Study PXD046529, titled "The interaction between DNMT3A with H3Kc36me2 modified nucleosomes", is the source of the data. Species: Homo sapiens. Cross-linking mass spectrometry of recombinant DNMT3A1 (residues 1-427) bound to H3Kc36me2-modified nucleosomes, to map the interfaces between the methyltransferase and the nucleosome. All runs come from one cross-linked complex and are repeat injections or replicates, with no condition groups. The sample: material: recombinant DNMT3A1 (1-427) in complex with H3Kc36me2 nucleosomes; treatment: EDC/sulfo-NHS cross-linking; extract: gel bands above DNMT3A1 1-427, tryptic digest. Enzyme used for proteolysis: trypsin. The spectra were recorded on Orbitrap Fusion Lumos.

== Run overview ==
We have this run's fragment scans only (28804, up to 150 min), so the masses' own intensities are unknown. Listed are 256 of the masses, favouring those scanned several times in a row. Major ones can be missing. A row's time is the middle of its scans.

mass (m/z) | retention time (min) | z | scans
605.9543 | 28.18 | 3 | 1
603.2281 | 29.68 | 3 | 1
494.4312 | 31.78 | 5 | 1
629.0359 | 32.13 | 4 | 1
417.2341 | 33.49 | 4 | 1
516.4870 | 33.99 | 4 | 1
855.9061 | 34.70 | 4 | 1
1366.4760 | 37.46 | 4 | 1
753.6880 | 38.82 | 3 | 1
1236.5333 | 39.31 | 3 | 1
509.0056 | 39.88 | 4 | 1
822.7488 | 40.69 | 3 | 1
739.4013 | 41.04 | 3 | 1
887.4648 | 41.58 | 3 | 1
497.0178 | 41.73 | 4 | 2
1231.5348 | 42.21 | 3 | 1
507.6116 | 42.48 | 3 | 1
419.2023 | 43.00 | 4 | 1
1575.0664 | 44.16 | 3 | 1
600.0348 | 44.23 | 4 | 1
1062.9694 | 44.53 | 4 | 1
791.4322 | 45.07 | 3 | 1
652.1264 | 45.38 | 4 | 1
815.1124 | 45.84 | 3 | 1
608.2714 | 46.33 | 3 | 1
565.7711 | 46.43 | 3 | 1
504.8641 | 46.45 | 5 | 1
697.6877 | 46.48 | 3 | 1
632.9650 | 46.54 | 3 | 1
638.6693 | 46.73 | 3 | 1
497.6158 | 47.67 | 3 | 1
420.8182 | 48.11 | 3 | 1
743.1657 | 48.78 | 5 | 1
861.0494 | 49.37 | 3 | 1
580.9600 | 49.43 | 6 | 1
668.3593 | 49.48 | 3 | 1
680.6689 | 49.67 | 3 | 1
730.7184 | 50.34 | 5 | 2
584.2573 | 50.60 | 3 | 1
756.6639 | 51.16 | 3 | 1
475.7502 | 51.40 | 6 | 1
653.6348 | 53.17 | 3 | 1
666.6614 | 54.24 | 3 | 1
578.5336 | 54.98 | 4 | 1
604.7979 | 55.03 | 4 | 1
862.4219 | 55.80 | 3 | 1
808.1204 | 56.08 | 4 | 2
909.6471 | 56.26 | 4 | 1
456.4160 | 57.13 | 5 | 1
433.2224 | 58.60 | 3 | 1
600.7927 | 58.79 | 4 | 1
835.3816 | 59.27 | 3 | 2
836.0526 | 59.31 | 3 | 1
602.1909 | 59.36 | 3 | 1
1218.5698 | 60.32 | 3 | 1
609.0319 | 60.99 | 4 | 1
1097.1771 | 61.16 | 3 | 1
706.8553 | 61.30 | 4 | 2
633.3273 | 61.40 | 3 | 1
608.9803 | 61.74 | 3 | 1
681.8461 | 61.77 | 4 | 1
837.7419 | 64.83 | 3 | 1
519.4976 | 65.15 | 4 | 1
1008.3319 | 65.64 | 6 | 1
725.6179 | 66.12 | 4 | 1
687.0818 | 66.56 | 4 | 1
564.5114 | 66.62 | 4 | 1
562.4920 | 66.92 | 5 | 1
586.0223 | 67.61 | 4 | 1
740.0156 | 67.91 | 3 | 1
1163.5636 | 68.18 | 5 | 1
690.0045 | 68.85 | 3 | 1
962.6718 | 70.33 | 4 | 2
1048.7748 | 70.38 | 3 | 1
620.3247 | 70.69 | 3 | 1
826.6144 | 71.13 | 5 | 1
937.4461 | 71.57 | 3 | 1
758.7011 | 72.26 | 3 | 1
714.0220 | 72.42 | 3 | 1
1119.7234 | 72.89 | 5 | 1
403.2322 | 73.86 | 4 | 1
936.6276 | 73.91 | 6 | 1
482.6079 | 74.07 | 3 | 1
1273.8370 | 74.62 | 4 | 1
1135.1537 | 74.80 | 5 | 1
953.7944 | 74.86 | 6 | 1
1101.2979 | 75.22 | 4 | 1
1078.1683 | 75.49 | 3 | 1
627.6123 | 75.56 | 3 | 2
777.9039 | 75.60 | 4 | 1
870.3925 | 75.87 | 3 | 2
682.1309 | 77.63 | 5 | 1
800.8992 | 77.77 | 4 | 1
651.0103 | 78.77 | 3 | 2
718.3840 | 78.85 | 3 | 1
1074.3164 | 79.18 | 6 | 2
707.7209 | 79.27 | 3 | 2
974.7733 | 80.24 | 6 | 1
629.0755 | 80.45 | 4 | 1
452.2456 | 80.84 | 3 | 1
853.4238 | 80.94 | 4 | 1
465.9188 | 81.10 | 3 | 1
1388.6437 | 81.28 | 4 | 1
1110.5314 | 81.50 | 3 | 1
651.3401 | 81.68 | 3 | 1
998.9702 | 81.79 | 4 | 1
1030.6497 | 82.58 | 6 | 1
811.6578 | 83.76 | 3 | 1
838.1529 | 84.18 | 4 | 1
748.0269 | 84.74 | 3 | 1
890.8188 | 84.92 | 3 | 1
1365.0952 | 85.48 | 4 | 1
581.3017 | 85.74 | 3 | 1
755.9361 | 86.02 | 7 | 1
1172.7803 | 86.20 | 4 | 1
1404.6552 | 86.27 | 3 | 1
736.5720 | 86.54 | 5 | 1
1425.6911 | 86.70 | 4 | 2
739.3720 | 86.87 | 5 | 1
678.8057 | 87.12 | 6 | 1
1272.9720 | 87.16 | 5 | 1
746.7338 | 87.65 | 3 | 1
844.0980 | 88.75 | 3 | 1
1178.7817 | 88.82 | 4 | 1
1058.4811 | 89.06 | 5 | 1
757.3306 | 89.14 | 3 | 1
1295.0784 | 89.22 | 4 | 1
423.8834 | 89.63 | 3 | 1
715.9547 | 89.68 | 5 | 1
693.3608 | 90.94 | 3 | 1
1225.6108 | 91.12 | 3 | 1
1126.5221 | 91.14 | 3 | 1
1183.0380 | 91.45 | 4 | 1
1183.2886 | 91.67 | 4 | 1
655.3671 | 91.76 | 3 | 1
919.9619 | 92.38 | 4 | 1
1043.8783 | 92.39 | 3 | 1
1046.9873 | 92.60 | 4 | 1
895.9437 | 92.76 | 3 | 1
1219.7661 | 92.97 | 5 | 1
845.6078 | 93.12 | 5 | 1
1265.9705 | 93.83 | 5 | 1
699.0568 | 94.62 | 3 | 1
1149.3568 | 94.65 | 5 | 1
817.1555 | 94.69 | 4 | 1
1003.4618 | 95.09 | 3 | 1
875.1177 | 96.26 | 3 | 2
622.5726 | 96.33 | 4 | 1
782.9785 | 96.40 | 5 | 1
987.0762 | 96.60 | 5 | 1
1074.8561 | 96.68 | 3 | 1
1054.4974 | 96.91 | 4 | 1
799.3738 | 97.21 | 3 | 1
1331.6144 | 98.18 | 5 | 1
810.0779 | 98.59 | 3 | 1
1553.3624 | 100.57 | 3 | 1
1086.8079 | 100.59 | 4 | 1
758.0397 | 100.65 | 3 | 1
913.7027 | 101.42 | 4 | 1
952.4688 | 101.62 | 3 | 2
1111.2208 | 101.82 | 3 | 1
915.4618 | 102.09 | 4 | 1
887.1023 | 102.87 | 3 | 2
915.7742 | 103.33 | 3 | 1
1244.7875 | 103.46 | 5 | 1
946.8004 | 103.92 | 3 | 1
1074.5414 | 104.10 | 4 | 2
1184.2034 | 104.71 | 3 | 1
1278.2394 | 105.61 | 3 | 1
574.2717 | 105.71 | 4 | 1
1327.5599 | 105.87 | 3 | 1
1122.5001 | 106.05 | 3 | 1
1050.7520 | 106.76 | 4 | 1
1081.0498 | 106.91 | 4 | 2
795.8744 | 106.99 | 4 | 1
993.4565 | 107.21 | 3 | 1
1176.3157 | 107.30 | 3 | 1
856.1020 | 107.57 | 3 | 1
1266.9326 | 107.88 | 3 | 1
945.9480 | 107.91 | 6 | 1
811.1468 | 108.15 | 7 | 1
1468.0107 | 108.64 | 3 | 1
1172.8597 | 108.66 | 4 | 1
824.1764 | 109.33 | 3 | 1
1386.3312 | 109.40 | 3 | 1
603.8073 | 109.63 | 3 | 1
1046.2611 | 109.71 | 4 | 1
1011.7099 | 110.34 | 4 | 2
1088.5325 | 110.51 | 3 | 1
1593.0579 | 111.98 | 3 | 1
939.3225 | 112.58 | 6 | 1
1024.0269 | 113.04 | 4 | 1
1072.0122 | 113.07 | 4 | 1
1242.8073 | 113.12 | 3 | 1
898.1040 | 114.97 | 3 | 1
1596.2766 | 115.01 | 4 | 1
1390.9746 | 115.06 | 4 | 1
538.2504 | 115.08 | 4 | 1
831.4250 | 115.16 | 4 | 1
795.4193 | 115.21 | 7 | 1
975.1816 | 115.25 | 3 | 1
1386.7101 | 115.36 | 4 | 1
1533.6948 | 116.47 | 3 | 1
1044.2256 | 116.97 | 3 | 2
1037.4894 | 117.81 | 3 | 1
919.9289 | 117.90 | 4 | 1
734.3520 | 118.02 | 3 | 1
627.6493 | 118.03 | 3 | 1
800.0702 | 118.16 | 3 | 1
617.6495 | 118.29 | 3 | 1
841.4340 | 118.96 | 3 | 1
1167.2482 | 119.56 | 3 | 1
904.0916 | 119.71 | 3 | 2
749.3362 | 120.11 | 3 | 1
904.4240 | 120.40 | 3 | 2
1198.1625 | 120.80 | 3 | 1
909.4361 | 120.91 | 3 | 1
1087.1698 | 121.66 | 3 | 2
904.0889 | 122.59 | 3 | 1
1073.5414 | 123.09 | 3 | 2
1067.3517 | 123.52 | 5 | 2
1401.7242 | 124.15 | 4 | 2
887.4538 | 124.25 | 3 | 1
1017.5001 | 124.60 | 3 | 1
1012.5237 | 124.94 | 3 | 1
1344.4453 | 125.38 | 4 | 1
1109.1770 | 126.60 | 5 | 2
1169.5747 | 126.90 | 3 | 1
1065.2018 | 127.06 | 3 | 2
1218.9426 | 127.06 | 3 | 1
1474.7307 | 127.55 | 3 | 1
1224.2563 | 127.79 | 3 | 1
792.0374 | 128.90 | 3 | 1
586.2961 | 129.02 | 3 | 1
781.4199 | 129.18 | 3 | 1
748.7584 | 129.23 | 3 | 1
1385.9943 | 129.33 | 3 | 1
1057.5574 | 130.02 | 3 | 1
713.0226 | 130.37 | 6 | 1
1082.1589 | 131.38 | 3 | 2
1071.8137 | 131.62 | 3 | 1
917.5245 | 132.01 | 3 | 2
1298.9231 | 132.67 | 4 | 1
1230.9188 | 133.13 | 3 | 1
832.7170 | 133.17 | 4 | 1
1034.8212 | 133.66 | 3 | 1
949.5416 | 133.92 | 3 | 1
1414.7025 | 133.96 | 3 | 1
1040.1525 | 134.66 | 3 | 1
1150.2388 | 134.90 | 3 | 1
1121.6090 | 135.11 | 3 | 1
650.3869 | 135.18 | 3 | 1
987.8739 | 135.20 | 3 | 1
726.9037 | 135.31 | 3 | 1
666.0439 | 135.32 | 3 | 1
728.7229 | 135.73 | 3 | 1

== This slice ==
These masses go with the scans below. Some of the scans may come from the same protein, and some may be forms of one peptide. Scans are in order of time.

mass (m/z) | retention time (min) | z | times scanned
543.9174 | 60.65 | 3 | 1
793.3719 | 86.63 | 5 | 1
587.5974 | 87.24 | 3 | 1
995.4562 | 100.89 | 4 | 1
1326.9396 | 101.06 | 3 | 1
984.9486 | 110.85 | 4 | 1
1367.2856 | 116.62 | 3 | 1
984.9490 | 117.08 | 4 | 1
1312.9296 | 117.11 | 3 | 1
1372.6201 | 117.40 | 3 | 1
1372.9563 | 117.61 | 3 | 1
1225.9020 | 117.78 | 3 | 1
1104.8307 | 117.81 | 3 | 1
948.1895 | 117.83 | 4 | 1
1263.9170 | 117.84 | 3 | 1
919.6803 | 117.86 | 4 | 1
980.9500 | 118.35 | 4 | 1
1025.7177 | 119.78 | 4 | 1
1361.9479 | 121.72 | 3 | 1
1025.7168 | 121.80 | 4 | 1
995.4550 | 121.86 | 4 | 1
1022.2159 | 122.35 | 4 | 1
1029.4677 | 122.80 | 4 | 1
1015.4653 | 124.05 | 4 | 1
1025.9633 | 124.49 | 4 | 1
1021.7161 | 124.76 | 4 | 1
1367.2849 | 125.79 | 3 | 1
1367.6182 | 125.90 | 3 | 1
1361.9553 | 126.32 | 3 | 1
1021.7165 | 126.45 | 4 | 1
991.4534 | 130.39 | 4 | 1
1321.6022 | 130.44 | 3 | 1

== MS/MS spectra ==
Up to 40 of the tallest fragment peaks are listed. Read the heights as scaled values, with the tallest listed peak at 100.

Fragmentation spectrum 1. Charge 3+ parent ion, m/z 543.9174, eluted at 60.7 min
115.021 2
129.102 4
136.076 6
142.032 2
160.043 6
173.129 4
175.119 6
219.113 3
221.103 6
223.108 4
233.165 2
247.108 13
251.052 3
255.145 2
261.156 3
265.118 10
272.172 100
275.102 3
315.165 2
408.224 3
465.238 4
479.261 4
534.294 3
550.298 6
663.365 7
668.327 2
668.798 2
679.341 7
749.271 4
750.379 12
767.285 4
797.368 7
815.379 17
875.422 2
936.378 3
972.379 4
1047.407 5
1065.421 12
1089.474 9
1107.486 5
Hits:
  NADTDYSIAEAAFNK (99%)
From: Maltose/maltodextrin-binding periplasmic protein (malE, P0AEX9, Escherichia coli)
Ions assigned:
y1-H2O: 129.102
immonium Y: 136.076
y2: 261.156
y3: 408.224
y4: 479.261
y5: 550.298
y6: 679.341
b7-H2O: 749.271
y7: 750.379
b7: 767.285
precursor++: 815.379

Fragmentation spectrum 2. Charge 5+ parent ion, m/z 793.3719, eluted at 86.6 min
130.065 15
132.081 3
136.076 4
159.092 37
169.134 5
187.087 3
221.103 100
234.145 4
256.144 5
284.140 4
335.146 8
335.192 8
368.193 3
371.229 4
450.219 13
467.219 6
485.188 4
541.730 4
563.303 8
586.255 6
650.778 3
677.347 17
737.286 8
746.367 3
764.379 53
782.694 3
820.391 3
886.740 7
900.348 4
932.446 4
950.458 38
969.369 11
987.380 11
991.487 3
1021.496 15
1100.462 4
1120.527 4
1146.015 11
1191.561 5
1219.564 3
Hits:
  MNADTDYSIAEAAFNK(+42.01)GETAMTINGPWAWSNIDTSK (55%)
From: Maltose/maltodextrin-binding periplasmic protein (malE, P0AEX9, Escherichia coli), if the peptide is right
Ions assigned:
immonium Y: 136.076
y2: 234.145
internal PW-CO: 256.144
internal PW: 284.140
y3: 335.192
y4: 450.219
y8-NH3++: 467.219
y5: 563.303
y6: 677.347
y7-H2O: 746.367
y7: 764.379
y8-H2O: 932.446
y8: 950.458
y9: 1021.496

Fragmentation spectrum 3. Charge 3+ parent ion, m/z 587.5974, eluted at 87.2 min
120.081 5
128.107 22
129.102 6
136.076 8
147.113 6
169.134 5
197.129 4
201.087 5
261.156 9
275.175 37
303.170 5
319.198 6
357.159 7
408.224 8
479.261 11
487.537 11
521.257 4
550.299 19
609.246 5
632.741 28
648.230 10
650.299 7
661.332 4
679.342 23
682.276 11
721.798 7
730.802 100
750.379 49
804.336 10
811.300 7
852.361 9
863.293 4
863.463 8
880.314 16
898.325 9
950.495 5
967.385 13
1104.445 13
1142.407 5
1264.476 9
Relative to scan 1, the neutral mass is about 131.04 Da heavier. Shared peaks include that scan's y2, y3, y4, y5, y6 and y7. Shifted by that mass: that scan's b7 to 898.325 (b8 here).
Hits:
  MNADTDYSIAEAAFNK (99%)
From: Maltose/maltodextrin-binding periplasmic protein (malE, P0AEX9, Escherichia coli)
Ions assigned:
immonium F: 120.081
y1-H2O: 129.102
immonium Y: 136.076
y1: 147.113
y2: 261.156
y3: 408.224
y4: 479.261
y5: 550.299
b6: 648.230
y6-H2O: 661.332
y6: 679.342
y7: 750.379
b7: 811.300
y8: 863.463
b8-H2O: 880.314
b8: 898.325
y9: 950.495

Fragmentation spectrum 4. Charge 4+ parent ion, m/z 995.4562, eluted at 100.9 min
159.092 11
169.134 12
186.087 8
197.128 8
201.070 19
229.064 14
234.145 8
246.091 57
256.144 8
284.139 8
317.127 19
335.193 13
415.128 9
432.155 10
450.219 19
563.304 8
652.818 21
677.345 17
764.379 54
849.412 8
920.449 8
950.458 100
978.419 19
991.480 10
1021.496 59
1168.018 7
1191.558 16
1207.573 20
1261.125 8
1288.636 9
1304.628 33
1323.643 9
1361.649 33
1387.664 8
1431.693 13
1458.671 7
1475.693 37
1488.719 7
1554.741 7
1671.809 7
Hits:
  MNADTDYSIAEAAFNK(+42.01)GETAM(+15.99)TINGPWAWSNIDTSK (90%)
From: Maltose/maltodextrin-binding periplasmic protein (malE, P0AEX9, Escherichia coli)
Ions assigned:
internal NA: 186.087
b2-NH3: 229.064
y2: 234.145
b2: 246.091
internal PW-CO: 256.144
internal PW: 284.139
b3: 317.127
y3: 335.193
b4-NH3: 415.128
b4: 432.155
y4: 450.219
y5: 563.304
y11++: 652.818
y6: 677.345
y7: 764.379
y8: 950.458
y9: 1021.496
y10: 1207.573
y11: 1304.628
y12: 1361.649
y13-NH3: 1458.671
y13: 1475.693
y15-H2O: 1671.809

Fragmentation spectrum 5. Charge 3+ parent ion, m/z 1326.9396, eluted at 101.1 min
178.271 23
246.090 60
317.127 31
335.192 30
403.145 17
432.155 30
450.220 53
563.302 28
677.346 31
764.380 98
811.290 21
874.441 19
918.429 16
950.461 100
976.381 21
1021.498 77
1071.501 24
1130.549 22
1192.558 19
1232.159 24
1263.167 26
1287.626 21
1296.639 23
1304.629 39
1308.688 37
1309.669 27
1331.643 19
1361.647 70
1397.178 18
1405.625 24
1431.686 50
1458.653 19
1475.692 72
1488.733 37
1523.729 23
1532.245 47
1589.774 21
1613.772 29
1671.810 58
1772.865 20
Same neutral mass as scan 4, at another charge and at about the same time. The peaks in common include scan 4's y5, y6, y7, y8, y9, y11, y12 and y13.
Hits:
  MNADTDYSIAEAAFNK(+42.01)GETAM(+15.99)TINGPWAWSNIDTSK (90%)
From: Maltose/maltodextrin-binding periplasmic protein (malE, P0AEX9, Escherichia coli)
Ions assigned:
b2: 246.090
b3: 317.127
y3: 335.192
internal ADTD: 403.145
b4: 432.155
y4: 450.220
y5: 563.302
y6: 677.346
y7: 764.380
b7: 811.290
y8: 950.461
y9: 1021.498
y11: 1304.629
y12: 1361.647
y13-NH3: 1458.653
y13: 1475.692
y15-H2O: 1671.810
y16-CH4SO: 1772.865

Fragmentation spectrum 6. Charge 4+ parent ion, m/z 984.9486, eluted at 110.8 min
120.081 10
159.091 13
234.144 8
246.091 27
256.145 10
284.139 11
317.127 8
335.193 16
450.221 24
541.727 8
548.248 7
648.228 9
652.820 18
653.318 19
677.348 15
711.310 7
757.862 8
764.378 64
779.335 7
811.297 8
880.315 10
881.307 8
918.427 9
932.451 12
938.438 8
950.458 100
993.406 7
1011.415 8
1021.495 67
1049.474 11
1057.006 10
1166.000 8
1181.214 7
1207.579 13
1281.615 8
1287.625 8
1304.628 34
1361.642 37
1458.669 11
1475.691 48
Relative to scan 4, the neutral mass is about 42.03 Da lighter. The peaks in common include scan 4's y7, y8, y9, y10, y11, y11++, y12 and y13.
Hits:
  MNADTDYSIAEAAFNKGETAM(+15.99)TINGPWAWSNIDTSK (90%)
From: Maltose/maltodextrin-binding periplasmic protein (malE, P0AEX9, Escherichia coli)
Ions assigned:
immonium F: 120.081
immonium W: 159.091
y2: 234.144
b2: 246.091
internal PW-CO: 256.145
internal PW: 284.139
b3: 317.127
y3: 335.193
y4: 450.221
b6: 648.228
y11++: 652.820
y11++ isotope: 653.318
y6: 677.348
y7: 764.378
b7: 811.297
b8-H2O: 880.315
b8-NH3: 881.307
y8-H2O: 932.451
y8: 950.458
b9-H2O: 993.406
b9: 1011.415
y9: 1021.495
b22-H2O++: 1166.000
y10: 1207.579
y11: 1304.628
y12: 1361.642
y13: 1475.691

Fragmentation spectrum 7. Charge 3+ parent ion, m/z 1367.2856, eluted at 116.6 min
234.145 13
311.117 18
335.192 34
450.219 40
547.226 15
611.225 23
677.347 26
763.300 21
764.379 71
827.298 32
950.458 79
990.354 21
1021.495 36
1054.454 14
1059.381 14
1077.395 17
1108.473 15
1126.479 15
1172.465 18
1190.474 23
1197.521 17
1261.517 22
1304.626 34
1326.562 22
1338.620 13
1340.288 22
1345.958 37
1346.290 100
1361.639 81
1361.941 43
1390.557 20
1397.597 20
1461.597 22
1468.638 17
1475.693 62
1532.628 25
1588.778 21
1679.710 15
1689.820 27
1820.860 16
Hits: unassigned

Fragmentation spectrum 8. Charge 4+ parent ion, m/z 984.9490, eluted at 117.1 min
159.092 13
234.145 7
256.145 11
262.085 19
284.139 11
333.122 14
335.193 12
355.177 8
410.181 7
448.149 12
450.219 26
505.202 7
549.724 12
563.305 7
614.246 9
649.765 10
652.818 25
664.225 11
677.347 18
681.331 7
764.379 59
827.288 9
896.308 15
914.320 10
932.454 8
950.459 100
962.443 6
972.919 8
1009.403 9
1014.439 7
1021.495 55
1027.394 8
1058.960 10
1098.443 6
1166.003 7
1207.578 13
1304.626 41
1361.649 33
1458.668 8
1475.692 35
Same precursor as scan 6, but 6 min later. A modification may sit on another residue here, which would move the fragments between the two sites. Shared peaks include that scan's y7, y8, y9, y10, y11, y11++, y12 and y13.
Hits:
  M(+15.99)NADTDYSIAEAAFNKGETAMTINGPWAWSNIDTSK (99%)
From: Maltose/maltodextrin-binding periplasmic protein (malE, P0AEX9, Escherichia coli)
Ions assigned:
y2: 234.145
internal PW-CO: 256.145
b2: 262.085
internal PW: 284.139
b3: 333.122
y3: 335.193
internal PWA: 355.177
b4: 448.149
y4: 450.219
y5: 563.305
y11++: 652.818
b6: 664.225
y6: 677.347
y12++: 681.331
y7: 764.379
b7: 827.288
b8-H2O: 896.308
b8: 914.320
y8-H2O: 932.454
y8: 950.459
b18++: 972.919
b9-H2O: 1009.403
b19-H2O++: 1014.439
y9: 1021.495
b20++: 1058.960
b10: 1098.443
b22-H2O++: 1166.003
y10: 1207.578
y11: 1304.626
y12: 1361.649
y13: 1475.692

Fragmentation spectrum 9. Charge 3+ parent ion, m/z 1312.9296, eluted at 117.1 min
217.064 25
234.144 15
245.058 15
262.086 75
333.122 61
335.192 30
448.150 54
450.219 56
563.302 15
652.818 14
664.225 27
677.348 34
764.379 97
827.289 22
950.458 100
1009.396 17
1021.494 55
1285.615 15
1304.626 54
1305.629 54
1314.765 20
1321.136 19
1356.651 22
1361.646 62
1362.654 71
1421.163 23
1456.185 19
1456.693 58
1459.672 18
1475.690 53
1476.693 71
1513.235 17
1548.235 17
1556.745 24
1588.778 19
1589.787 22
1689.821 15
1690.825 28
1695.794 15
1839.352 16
The same neutral mass as scan 8, in a different charge state and at about the same time. The peaks in common include scan 8's y6, y7, y8, y9, y11, y11++, y12 and y13.
Hits:
  M(+15.99)NADTDYSIAEAAFNKGETAMTINGPWAWSNIDTSK (99%)
From: Maltose/maltodextrin-binding periplasmic protein (malE, P0AEX9, Escherichia coli)
Ions assigned:
y2: 234.144
b2-NH3: 245.058
b2: 262.086
b3: 333.122
y3: 335.192
b4: 448.150
y4: 450.219
y5: 563.302
y11++: 652.818
b6: 664.225
y6: 677.348
y7: 764.379
b7: 827.289
y8: 950.458
b9-H2O: 1009.396
y9: 1021.494
y11: 1304.626
y11 isotope: 1305.629
y12: 1361.646
y12 isotope: 1362.654
y13: 1475.690
y13 isotope: 1476.693
y14: 1588.778
y14 isotope: 1589.787
y15: 1689.821
y15 isotope: 1690.825

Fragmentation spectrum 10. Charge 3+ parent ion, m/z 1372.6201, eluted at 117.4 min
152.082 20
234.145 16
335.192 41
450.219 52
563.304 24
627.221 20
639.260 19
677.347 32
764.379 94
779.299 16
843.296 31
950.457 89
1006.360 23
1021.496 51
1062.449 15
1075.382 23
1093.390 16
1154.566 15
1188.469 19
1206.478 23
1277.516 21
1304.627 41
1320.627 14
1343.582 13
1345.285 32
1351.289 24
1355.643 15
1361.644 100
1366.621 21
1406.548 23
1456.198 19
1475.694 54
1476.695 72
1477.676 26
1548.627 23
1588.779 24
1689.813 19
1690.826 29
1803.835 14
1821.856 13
Hits: no peptide assigned

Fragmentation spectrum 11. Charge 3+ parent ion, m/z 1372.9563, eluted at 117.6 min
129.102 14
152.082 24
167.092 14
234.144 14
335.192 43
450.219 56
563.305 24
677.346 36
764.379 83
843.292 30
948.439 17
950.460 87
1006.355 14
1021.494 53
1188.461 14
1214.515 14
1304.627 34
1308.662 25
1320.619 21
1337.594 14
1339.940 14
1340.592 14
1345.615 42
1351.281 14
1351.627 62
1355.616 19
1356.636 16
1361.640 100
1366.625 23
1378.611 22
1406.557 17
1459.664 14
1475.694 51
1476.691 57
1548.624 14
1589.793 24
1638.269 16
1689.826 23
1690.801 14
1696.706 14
Hits:
  HM(+15.99)NADTDYSIAEAAFNK(+43.01)GETAMTINGPWAWSNIDTSK (30%)
From: Maltose/maltodextrin-binding periplasmic protein (malE, P0AEX9, Escherichia coli), if the peptide is right
Ions assigned:
y1-H2O: 129.102
y2: 234.144
y3: 335.192
y4: 450.219
y5: 563.305
y6: 677.346
y7: 764.379
y8: 950.460
y9: 1021.494
b22++: 1214.515
y11: 1304.627
y12: 1361.640
b25++: 1378.611
y13: 1475.694
y13 isotope: 1476.691
y15: 1689.826

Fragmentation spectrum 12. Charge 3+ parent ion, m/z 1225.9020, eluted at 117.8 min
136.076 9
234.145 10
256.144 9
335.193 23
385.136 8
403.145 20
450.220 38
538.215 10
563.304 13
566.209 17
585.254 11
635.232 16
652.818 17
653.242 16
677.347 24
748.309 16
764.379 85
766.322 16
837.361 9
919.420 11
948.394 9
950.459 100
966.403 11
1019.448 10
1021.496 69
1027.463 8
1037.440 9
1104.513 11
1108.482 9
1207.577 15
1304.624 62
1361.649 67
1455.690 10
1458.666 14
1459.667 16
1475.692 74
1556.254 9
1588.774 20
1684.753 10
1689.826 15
Compared with scan 6, the neutral mass is about 261.08 Da lighter. Recurring here: scan 6's y7, y8, y9, y10, y11, y11++, y12 and y13.
Hits:
  ADTDYSIAEAAFNKGETAMTINGPWAWSNIDTSK (99%)
From: Maltose/maltodextrin-binding periplasmic protein (malE, P0AEX9, Escherichia coli)
Ions assigned:
immonium Y: 136.076
y2: 234.145
y3: 335.193
b4-H2O: 385.136
b4: 403.145
y4: 450.220
a5: 538.215
y5: 563.304
b5: 566.209
b6-H2O: 635.232
y11++: 652.818
b6: 653.242
y6: 677.347
b7-H2O: 748.309
y7: 764.379
b7: 766.322
b8: 837.361
b18-H2O++: 919.420
b9-H2O: 948.394
y8: 950.459
b9: 966.403
y9: 1021.496
b10: 1037.440
b11: 1108.482
y10: 1207.577
y11: 1304.624
y12: 1361.649
y27++: 1455.690
y13-NH3: 1458.666
y13-NH3 isotope: 1459.667
y13: 1475.692
y14: 1588.774
y15: 1689.826

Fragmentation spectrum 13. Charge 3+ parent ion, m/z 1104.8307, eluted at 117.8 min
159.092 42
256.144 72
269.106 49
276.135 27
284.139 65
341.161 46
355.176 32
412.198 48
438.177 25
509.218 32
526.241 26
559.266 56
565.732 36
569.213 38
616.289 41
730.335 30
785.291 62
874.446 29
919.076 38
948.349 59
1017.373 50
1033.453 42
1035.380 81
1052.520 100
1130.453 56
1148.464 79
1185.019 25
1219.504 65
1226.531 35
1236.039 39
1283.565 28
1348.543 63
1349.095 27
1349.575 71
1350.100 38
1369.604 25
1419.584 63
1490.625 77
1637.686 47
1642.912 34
Hits:
  HMNADTDYSIAEAAFNKGETAMTINGPWAW (99%)
From: Maltose/maltodextrin-binding periplasmic protein (malE, P0AEX9, Escherichia coli)
Ions assigned:
immonium W: 159.092
internal PW-CO: 256.144
b2: 269.106
y2: 276.135
internal PW: 284.139
internal GPW: 341.161
internal PWA: 355.176
internal GPWA: 412.198
y4: 559.266
b10-H2O++: 565.732
b5: 569.213
y5: 616.289
y6: 730.335
b7: 785.291
b8: 948.349
b9-H2O: 1017.373
b19++: 1033.453
b9: 1035.380
b10-H2O: 1130.453
b10: 1148.464
b22++: 1185.019
b11: 1219.504
b23-H2O++: 1226.531
b24-NH3++: 1283.565
b12: 1348.543
b25++: 1349.095
b13: 1419.584
b14: 1490.625
b15: 1637.686

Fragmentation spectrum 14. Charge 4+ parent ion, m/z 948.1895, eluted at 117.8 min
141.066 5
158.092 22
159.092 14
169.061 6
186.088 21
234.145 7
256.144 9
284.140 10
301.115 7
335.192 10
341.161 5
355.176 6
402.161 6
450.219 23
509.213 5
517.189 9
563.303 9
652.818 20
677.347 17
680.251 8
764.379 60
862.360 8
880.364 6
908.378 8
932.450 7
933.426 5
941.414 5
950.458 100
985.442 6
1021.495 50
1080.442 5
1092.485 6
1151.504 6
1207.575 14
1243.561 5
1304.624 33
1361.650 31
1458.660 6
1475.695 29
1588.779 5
Compared with scan 12, this peptide measures about 114.04 Da heavier. Shared peaks include that scan's y8, y9, y10, y11, y11++, y12, y13 and y14. Moved by the same mass: scan 12's b4 to 517.189 (b5 here), b5 to 680.251 (b6 here), b7 to 880.364 (b8 here), b9 to 1080.442 (b10 here).
Hits:
  NADTDYSIAEAAFNKGETAMTINGPWAWSNIDTSK (99%)
From: Maltose/maltodextrin-binding periplasmic protein (malE, P0AEX9, Escherichia coli)
Ions assigned:
a2: 158.092
b2-NH3: 169.061
b2: 186.088
y2: 234.145
internal PW-CO: 256.144
internal PW: 284.140
b3: 301.115
y3: 335.192
internal GPW: 341.161
internal PWA: 355.176
b4: 402.161
y4: 450.219
b5: 517.189
y5: 563.303
y11++: 652.818
y6: 677.347
b6: 680.251
y7: 764.379
b8-H2O: 862.360
b8: 880.364
y8-H2O: 932.450
y8-NH3: 933.426
b18-NH3++: 941.414
y8: 950.458
b19++: 985.442
y9: 1021.495
b10: 1080.442
b21-H2O++: 1092.485
y10: 1207.575
b24++: 1243.561
y11: 1304.624
y12: 1361.650
y13-NH3: 1458.660
y13: 1475.695
y14: 1588.779

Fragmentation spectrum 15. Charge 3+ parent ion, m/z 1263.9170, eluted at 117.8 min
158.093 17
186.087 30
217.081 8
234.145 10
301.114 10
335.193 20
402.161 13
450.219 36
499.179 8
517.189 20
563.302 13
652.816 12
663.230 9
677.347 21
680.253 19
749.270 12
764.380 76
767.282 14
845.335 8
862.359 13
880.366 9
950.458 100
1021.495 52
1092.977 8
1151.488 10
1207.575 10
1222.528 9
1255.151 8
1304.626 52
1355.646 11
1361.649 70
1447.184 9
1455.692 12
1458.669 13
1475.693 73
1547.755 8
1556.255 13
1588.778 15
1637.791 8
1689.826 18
Same neutral mass as scan 14, in a different charge state and at about the same time. The peaks in common include that scan's y8, y9, y10, y11, y11++, y12, y13 and y14.
Hits:
  NADTDYSIAEAAFNKGETAMTINGPWAWSNIDTSK (99%)
From: Maltose/maltodextrin-binding periplasmic protein (malE, P0AEX9, Escherichia coli)
Ions assigned:
a2: 158.093
b2: 186.087
internal DT: 217.081
y2: 234.145
b3: 301.114
y3: 335.193
b4: 402.161
y4: 450.219
b5-H2O: 499.179
b5: 517.189
y5: 563.302
y11++: 652.816
b6-NH3: 663.230
y6: 677.347
b6: 680.253
b7-H2O: 749.270
y7: 764.380
b7: 767.282
b8-H2O: 862.359
b8: 880.366
y8: 950.458
y9: 1021.495
b21-NH3++: 1092.977
b11: 1151.488
y10: 1207.575
b12: 1222.528
y11: 1304.626
y25++: 1355.646
y12: 1361.649
y27-NH3++: 1447.184
y27++: 1455.692
y13-NH3: 1458.669
y13: 1475.693
y14: 1588.778
y15: 1689.826

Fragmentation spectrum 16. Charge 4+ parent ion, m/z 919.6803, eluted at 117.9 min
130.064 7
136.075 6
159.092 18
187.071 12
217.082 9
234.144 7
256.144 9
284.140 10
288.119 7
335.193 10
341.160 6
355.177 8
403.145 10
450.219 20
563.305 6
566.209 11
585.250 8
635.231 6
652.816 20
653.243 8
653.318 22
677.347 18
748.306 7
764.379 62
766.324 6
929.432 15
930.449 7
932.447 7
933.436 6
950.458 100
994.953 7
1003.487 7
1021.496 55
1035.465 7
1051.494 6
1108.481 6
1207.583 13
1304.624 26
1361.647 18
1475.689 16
The same neutral mass as scan 12, at another charge and at about the same time. The peaks in common include that scan's y7, y8, y9, y10, y11, y11++, y12 and y13.
Hits:
  ADTDYSIAEAAFNKGETAMTINGPWAWSNIDTSK (99%)
From: Maltose/maltodextrin-binding periplasmic protein (malE, P0AEX9, Escherichia coli)
Ions assigned:
immonium Y: 136.075
b2: 187.071
internal DT: 217.082
y2: 234.144
internal PW-CO: 256.144
internal PW: 284.140
b3: 288.119
y3: 335.193
internal GPW: 341.160
internal PWA: 355.177
b4: 403.145
y4: 450.219
y5: 563.305
b5: 566.209
b6-H2O: 635.231
y11++: 652.816
b6: 653.243
y11++ isotope: 653.318
y6: 677.347
y7: 764.379
b7: 766.324
y8-H2O: 932.447
y8-NH3: 933.436
y8: 950.458
y9-H2O: 1003.487
y9: 1021.496
b20-H2O++: 1035.465
b11: 1108.481
y10: 1207.583
y11: 1304.624
y12: 1361.647
y13: 1475.689

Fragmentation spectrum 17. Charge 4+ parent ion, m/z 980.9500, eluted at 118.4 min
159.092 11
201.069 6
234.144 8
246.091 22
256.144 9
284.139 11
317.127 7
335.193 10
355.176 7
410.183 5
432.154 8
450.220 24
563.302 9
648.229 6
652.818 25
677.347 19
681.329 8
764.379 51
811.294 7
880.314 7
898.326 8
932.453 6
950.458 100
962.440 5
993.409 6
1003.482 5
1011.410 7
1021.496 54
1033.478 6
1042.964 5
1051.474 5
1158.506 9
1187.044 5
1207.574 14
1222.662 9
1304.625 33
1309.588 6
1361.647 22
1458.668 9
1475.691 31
Against scan 6, the neutral mass is about 15.99 Da lighter. The peaks in common include scan 6's y7, y8, y9, y10, y11, y11++, y12 and y13.
Hits:
  MNADTDYSIAEAAFNKGETAMTINGPWAWSNIDTSK (99%)
From: Maltose/maltodextrin-binding periplasmic protein (malE, P0AEX9, Escherichia coli)
Ions assigned:
y2: 234.144
b2: 246.091
internal PW-CO: 256.144
internal PW: 284.139
b3: 317.127
y3: 335.193
internal PWA: 355.176
b4: 432.154
y4: 450.220
y5: 563.302
b6: 648.229
y11++: 652.818
y6: 677.347
y12++: 681.329
y7: 764.379
b7: 811.294
b8-H2O: 880.314
b8: 898.326
y8-H2O: 932.453
y8: 950.458
y9-H2O: 1003.482
b9: 1011.410
y9: 1021.496
y10: 1207.574
y11: 1304.625
y12: 1361.647
y13-NH3: 1458.668
y13: 1475.691

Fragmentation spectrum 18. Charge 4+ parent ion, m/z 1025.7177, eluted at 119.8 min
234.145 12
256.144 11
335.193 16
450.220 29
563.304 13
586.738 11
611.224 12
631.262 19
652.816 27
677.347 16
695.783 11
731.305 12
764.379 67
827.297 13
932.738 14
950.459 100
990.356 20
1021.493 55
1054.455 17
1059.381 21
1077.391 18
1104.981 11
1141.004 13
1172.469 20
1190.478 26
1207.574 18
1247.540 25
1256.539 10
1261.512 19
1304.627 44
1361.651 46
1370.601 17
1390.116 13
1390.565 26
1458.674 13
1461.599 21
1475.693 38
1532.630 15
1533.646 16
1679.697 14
Hits: unknown

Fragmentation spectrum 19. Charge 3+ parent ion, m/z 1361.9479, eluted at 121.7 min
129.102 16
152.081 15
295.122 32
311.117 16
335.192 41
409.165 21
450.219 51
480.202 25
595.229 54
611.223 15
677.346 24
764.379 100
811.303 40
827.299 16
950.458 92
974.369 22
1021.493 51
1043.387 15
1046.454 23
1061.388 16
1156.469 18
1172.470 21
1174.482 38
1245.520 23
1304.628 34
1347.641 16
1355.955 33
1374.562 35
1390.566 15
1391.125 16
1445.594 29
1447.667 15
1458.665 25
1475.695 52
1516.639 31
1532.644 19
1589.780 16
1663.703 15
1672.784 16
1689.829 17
Hits:
  (+26.02)-HMNADTDYSIAEAAFNKGETAMTINGPWAWSNIDTSK (50%)
From: Maltose/maltodextrin-binding periplasmic protein (malE, P0AEX9, Escherichia coli), if the peptide is right
Ions assigned:
y1-H2O: 129.102
b2: 295.122
y3: 335.192
b3: 409.165
y4: 450.219
b4: 480.202
b5: 595.229
y6: 677.346
y7: 764.379
b7: 811.303
y8: 950.458
b8: 974.369
y9: 1021.493
b9-H2O: 1043.387
b19++: 1046.454
b10-H2O: 1156.469
b10: 1174.482
b11: 1245.520
y11: 1304.628
precursor-H2O+++: 1355.955
b12: 1374.562
b13: 1445.594
y13-NH3: 1458.665
y13: 1475.695
b14: 1516.639
b15: 1663.703
y15-NH3: 1672.784
y15: 1689.829

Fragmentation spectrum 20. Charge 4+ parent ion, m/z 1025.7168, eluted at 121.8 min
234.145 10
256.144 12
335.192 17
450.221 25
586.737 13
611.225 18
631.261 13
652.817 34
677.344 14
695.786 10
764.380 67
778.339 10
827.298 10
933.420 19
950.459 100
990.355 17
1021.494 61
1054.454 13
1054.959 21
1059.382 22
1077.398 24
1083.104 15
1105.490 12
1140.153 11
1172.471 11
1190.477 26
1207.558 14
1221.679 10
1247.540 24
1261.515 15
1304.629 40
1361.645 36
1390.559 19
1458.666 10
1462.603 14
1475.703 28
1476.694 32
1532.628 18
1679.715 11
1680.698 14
Hits: no confident match

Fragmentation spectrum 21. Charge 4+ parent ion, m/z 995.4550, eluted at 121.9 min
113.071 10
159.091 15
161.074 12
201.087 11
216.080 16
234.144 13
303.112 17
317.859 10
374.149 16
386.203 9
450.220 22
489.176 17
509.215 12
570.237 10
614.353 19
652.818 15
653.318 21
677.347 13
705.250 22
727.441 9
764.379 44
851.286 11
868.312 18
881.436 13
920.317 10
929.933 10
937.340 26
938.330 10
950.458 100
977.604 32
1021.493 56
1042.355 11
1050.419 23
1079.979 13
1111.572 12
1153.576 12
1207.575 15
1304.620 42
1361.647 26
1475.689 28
Hits:
  M(+15.99)NADTDYSIAEAAFNK(+42.01)GETAMTINGPWAWSNIDTSK (45%)
  MNADTDYSIAEAAFNK(+42.01)GETAM(+15.99)TINGPWAWSNIDTSK (45%)
These differ only in where the modification sits.
From: Maltose/maltodextrin-binding periplasmic protein (malE, P0AEX9, Escherichia coli)
Ions assigned (first sequence):
immonium W: 159.091
internal AE: 201.087
y2: 234.144
internal TING: 386.203
y4: 450.220
y11++: 652.818
y11++ isotope: 653.318
y6: 677.347
y7: 764.379
y8: 950.458
y9: 1021.493
y10: 1207.575
y11: 1304.620
y12: 1361.647
y13: 1475.689

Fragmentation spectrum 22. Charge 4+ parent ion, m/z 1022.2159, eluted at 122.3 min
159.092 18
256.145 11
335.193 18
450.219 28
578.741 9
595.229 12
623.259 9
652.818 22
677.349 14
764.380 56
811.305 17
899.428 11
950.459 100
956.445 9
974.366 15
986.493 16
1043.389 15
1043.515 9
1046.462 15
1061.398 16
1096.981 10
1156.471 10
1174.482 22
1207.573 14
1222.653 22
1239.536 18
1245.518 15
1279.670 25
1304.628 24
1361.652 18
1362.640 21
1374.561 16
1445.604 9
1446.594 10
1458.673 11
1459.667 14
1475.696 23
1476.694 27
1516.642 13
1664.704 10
Hits:
  HMNADTDYSIAEAAFNK(+27.99)GETAMTINGPWAWSNIDTSK (30%)
  (+27.99)-HMNADTDYSIAEAAFNKGETAMTINGPWAWSNIDTSK (10%)
These differ only in where the modification sits.
From: Maltose/maltodextrin-binding periplasmic protein (malE, P0AEX9, Escherichia coli), if the peptide is right
Ions assigned (first sequence):
y3: 335.193
y4: 450.219
y11++: 652.818
y6: 677.349
y7: 764.380
y8: 950.459
y26+++: 956.445
y10: 1207.573
y11: 1304.628
y12: 1361.652
y13-NH3: 1458.673
y13-NH3 isotope: 1459.667
y13: 1475.696
y13 isotope: 1476.694

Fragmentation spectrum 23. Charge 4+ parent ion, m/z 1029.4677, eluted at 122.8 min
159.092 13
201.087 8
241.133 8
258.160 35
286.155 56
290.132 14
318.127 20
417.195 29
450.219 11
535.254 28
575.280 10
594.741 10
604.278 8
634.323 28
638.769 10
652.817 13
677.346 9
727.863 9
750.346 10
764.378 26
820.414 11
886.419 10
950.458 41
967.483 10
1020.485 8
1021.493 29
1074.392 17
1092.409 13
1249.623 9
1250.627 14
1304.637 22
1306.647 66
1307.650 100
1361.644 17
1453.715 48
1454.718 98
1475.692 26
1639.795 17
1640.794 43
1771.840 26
Hits:
  (+57.02)-HMNADTDYSIAEAAFNKGETAMTINGPWAWSNIDTSK (10%)
  H(+57.02)MNADTDYSIAEAAFNKGETAMTINGPWAWSNIDTSK (10%)
  HMNADTD(+57.02)YSIAEAAFNKGETAMTINGPWAWSNIDTSK (5%)
  HMNAD(+57.02)TDYSIAEAAFNKGETAMTINGPWAWSNIDTSK (5%)
These differ only in where the modification sits.
From: Maltose/maltodextrin-binding periplasmic protein (malE, P0AEX9, Escherichia coli), if the peptide is right
Ions assigned (first sequence):
y3-H2O++: 159.092
internal IDTS: 417.195
y4: 450.219
b11++: 638.769
y11++: 652.817
y6: 677.346
y7: 764.378
y8: 950.458
y9: 1021.493
b9-H2O: 1074.392
b9: 1092.409
y11: 1304.637
y12: 1361.644
y13: 1475.692

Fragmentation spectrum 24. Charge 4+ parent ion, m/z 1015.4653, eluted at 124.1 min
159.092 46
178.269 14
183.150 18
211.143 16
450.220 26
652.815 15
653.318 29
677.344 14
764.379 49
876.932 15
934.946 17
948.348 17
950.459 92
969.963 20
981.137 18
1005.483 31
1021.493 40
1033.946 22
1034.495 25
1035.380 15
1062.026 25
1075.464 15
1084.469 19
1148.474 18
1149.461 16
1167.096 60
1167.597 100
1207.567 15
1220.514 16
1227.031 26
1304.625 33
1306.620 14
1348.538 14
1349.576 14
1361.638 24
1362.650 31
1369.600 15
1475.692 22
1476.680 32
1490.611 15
Hits:
  HMNADTDYSIAEAAFNKGETAMTINGPWAWSNIDTSK isolated at M+1 (60%)
  HMNADTDYSIAEAAFN(+0.98)KGETAMTINGPWAWSNIDTSK (20%)
The extra dalton could be deamidation or an isotope peak.
From: Maltose/maltodextrin-binding periplasmic protein (malE, P0AEX9, Escherichia coli), if the peptide is right
Ions assigned (first sequence):
y3-H2O++: 159.092
y4: 450.220
y11++: 652.815
y11++ isotope: 653.318
y6: 677.344
y7: 764.379
b8: 948.348
y8: 950.459
y9: 1021.493
b9: 1035.380
b20-NH3++: 1075.464
b10: 1148.474
y10: 1207.567
b23-NH3++: 1227.031
y11: 1304.625
b12: 1348.538
y12: 1361.638
y12 isotope: 1362.650
y13: 1475.692
b14: 1490.611

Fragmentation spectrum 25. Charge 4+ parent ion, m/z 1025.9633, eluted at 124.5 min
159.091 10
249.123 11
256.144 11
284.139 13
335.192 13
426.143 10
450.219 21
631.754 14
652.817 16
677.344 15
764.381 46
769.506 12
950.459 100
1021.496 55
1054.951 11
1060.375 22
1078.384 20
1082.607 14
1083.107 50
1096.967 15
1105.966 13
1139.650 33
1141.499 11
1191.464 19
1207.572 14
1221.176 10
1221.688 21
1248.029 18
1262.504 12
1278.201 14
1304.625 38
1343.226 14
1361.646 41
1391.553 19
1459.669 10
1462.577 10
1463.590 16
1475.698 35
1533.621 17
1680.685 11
Hits: none found

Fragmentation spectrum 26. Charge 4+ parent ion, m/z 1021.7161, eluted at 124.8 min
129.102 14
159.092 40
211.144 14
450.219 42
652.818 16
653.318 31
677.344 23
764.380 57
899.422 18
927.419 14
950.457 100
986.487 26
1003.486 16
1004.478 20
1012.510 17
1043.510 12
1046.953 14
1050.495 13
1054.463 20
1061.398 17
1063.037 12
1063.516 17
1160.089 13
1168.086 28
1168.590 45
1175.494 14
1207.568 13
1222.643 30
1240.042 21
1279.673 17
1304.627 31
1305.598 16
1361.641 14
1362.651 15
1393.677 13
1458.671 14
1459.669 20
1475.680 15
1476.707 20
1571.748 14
Hits:
  (+26.02)-HMNADTDYSIAEAAFNKGETAMTINGPWAWSNIDTSK (35%)
From: Maltose/maltodextrin-binding periplasmic protein (malE, P0AEX9, Escherichia coli), if the peptide is right
Ions assigned:
y1-H2O: 129.102
y3-H2O++: 159.092
y4: 450.219
y11++: 652.818
y6: 677.344
y7: 764.380
b26+++: 927.419
y8: 950.457
y9-H2O: 1003.486
y9-NH3: 1004.478
b9: 1061.398
y10: 1207.568
b23-NH3++: 1240.042
y11: 1304.627
y12: 1361.641
y12 isotope: 1362.651
y13-NH3: 1458.671
y13-NH3 isotope: 1459.669
y13: 1475.680
y14-NH3: 1571.748

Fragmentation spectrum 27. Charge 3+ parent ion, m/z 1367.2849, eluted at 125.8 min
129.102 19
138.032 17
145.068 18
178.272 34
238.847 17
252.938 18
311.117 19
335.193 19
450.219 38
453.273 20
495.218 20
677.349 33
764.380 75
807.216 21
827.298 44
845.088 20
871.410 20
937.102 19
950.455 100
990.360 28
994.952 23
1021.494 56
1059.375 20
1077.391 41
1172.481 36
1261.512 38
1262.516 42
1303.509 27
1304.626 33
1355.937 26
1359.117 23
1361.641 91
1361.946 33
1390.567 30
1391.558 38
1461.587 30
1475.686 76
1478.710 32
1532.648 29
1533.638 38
Hits: not identified

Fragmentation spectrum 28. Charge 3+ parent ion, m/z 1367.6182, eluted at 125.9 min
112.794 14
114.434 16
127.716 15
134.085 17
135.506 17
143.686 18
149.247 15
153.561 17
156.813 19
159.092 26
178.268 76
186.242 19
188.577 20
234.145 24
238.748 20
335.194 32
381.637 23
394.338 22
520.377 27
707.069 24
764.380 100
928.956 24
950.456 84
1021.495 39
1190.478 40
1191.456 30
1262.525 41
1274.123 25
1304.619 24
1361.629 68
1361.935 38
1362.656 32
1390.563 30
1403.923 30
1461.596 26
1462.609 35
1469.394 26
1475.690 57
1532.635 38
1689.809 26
Hits: unidentified

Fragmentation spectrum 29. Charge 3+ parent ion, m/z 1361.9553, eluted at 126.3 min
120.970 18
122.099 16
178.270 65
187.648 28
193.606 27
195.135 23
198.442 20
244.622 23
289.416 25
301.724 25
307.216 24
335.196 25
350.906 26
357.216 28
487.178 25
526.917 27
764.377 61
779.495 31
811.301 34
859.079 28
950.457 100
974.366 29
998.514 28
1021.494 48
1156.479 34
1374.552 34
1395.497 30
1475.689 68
Hits: no confident match

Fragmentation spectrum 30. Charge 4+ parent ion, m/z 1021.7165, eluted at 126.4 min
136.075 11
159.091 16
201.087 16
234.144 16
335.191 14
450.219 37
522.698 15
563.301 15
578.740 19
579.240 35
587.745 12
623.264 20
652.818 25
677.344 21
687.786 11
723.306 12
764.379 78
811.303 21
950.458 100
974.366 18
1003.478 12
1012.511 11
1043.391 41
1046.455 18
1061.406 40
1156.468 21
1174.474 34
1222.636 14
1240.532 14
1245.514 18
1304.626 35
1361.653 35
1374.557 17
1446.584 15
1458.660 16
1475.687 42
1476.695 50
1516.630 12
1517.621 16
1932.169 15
Hits: no confident match

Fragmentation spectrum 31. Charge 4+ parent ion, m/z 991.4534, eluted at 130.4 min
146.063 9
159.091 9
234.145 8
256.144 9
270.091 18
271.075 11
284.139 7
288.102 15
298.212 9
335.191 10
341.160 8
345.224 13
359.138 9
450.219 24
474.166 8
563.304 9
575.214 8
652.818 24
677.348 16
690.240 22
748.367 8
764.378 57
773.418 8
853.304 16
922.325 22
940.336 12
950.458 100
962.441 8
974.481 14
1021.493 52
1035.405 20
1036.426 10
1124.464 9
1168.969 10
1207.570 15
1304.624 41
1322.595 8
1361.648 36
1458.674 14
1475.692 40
Relative to scan 4, this peptide measures about 16.01 Da lighter. The peaks in common include scan 4's y7, y8, y9, y10, y11, y11++, y12 and y13.
Hits:
  (+42.01)-MNADTDYSIAEAAFNKGETAMTINGPWAWSNIDTSK (99%)
From: Maltose/maltodextrin-binding periplasmic protein (malE, P0AEX9, Escherichia coli)
Ions assigned:
a1: 146.063
immonium W: 159.091
y2: 234.145
internal PW-CO: 256.144
b2-H2O: 270.091
b2-NH3: 271.075
internal PW: 284.139
b2: 288.102
y3: 335.191
internal GPW: 341.160
b3: 359.138
y4: 450.219
b4: 474.166
y5: 563.304
b5: 575.214
y11++: 652.818
y6: 677.348
b6: 690.240
y7: 764.378
b7: 853.304
b8-H2O: 922.325
b8: 940.336
y8: 950.458
y9: 1021.493
b9-H2O: 1035.405
b10: 1124.464
y10: 1207.570
y11: 1304.624
y12: 1361.648
y13-NH3: 1458.674
y13: 1475.692

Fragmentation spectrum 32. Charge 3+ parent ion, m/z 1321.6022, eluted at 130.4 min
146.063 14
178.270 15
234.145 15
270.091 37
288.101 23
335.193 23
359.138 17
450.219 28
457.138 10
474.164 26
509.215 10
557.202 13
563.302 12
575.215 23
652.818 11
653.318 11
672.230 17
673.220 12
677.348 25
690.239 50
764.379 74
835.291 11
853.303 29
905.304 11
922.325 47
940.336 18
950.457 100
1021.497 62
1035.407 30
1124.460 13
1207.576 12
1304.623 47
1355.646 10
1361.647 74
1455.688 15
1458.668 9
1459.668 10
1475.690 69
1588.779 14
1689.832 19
The same neutral mass as scan 31, at another charge and at about the same time. The peaks in common include that scan's y7, y8, y9, y10, y11, y11++, y12 and y13.
Hits:
  (+42.01)-MNADTDYSIAEAAFNKGETAMTINGPWAWSNIDTSK (99%)
From: Maltose/maltodextrin-binding periplasmic protein (malE, P0AEX9, Escherichia coli)
Ions assigned:
a1: 146.063
y2: 234.145
b2-H2O: 270.091
b2: 288.101
y3: 335.193
b3: 359.138
y4: 450.219
b4-NH3: 457.138
b4: 474.164
b5-H2O: 557.202
y5: 563.302
b5: 575.215
y11++: 652.818
y11++ isotope: 653.318
b6-H2O: 672.230
b6-NH3: 673.220
y6: 677.348
b6: 690.239
y7: 764.379
b7-H2O: 835.291
b7: 853.303
b8-H2O: 922.325
b8: 940.336
y8: 950.457
y9: 1021.497
b9-H2O: 1035.407
b10: 1124.460
y10: 1207.576
y11: 1304.623
y25++: 1355.646
y12: 1361.647
y27++: 1455.688
y13-NH3: 1458.668
y13-NH3 isotope: 1459.668
y13: 1475.690
y14: 1588.779
y15: 1689.832

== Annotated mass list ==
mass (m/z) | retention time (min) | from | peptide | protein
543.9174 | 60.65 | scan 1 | NADTDYSIAEAAFNK | malE
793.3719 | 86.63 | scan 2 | MNADTDYSIAEAAFNK(+42.01)GETAMTINGPWAWSNIDTSK (uncertain) | malE, if the peptide is right
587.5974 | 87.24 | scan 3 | MNADTDYSIAEAAFNK | malE
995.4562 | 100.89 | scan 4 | MNADTDYSIAEAAFNK(+42.01)GETAM(+15.99)TINGPWAWSNIDTSK | malE
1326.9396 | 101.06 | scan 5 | MNADTDYSIAEAAFNK(+42.01)GETAM(+15.99)TINGPWAWSNIDTSK | malE
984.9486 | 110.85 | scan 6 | MNADTDYSIAEAAFNKGETAM(+15.99)TINGPWAWSNIDTSK | malE
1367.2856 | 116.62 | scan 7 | not assigned | -
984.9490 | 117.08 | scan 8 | M(+15.99)NADTDYSIAEAAFNKGETAMTINGPWAWSNIDTSK | malE
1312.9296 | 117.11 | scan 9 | M(+15.99)NADTDYSIAEAAFNKGETAMTINGPWAWSNIDTSK | malE
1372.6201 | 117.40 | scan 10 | not assigned | -
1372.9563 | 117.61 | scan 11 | HM(+15.99)NADTDYSIAEAAFNK(+43.01)GETAMTINGPWAWSNIDTSK (only a guess) | malE, if the peptide is right
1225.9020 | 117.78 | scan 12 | ADTDYSIAEAAFNKGETAMTINGPWAWSNIDTSK | malE
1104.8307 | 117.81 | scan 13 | HMNADTDYSIAEAAFNKGETAMTINGPWAW | malE
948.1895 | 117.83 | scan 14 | NADTDYSIAEAAFNKGETAMTINGPWAWSNIDTSK | malE
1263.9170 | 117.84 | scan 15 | NADTDYSIAEAAFNKGETAMTINGPWAWSNIDTSK | malE
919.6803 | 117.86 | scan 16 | ADTDYSIAEAAFNKGETAMTINGPWAWSNIDTSK | malE
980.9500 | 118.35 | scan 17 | MNADTDYSIAEAAFNKGETAMTINGPWAWSNIDTSK | malE
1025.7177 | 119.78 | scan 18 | not assigned | -
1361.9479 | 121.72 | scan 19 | (+26.02)-HMNADTDYSIAEAAFNKGETAMTINGPWAWSNIDTSK (only a guess) | malE, if the peptide is right
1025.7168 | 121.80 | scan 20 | not assigned | -
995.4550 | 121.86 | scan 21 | M(+15.99)NADTDYSIAEAAFNK(+42.01)GETAMTINGPWAWSNIDTSK (site uncertain) | malE
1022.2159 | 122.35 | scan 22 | HMNADTDYSIAEAAFNK(+27.99)GETAMTINGPWAWSNIDTSK (only a guess) | malE, if the peptide is right
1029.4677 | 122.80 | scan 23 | (+57.02)-HMNADTDYSIAEAAFNKGETAMTINGPWAWSNIDTSK (only a guess) | malE, if the peptide is right
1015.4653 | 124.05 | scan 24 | HMNADTDYSIAEAAFNKGETAMTINGPWAWSNIDTSK isolated at M+1 (uncertain) | malE, if the peptide is right
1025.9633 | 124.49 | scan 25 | not assigned | -
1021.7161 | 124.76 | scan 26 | (+26.02)-HMNADTDYSIAEAAFNKGETAMTINGPWAWSNIDTSK (only a guess) | malE, if the peptide is right
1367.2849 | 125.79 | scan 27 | not assigned | -
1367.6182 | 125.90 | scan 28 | not assigned | -
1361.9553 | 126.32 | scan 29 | not assigned | -
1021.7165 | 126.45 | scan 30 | not assigned | -
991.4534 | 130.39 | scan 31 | (+42.01)-MNADTDYSIAEAAFNKGETAMTINGPWAWSNIDTSK | malE
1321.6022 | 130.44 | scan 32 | (+42.01)-MNADTDYSIAEAAFNKGETAMTINGPWAWSNIDTSK | malE

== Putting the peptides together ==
- Scans 1, 3, 4, 5, 6, 8, 9, 12, 13, 14, 15, 16, 17, 21, 31 and 32: 6 peptides of Maltose/maltodextrin-binding periplasmic protein (malE, P0AEX9, Escherichia coli). These scans cover residues 229-265 of its 396 residues. Scans 2, 11, 19, 22, 23, 24 and 26 may belong here too.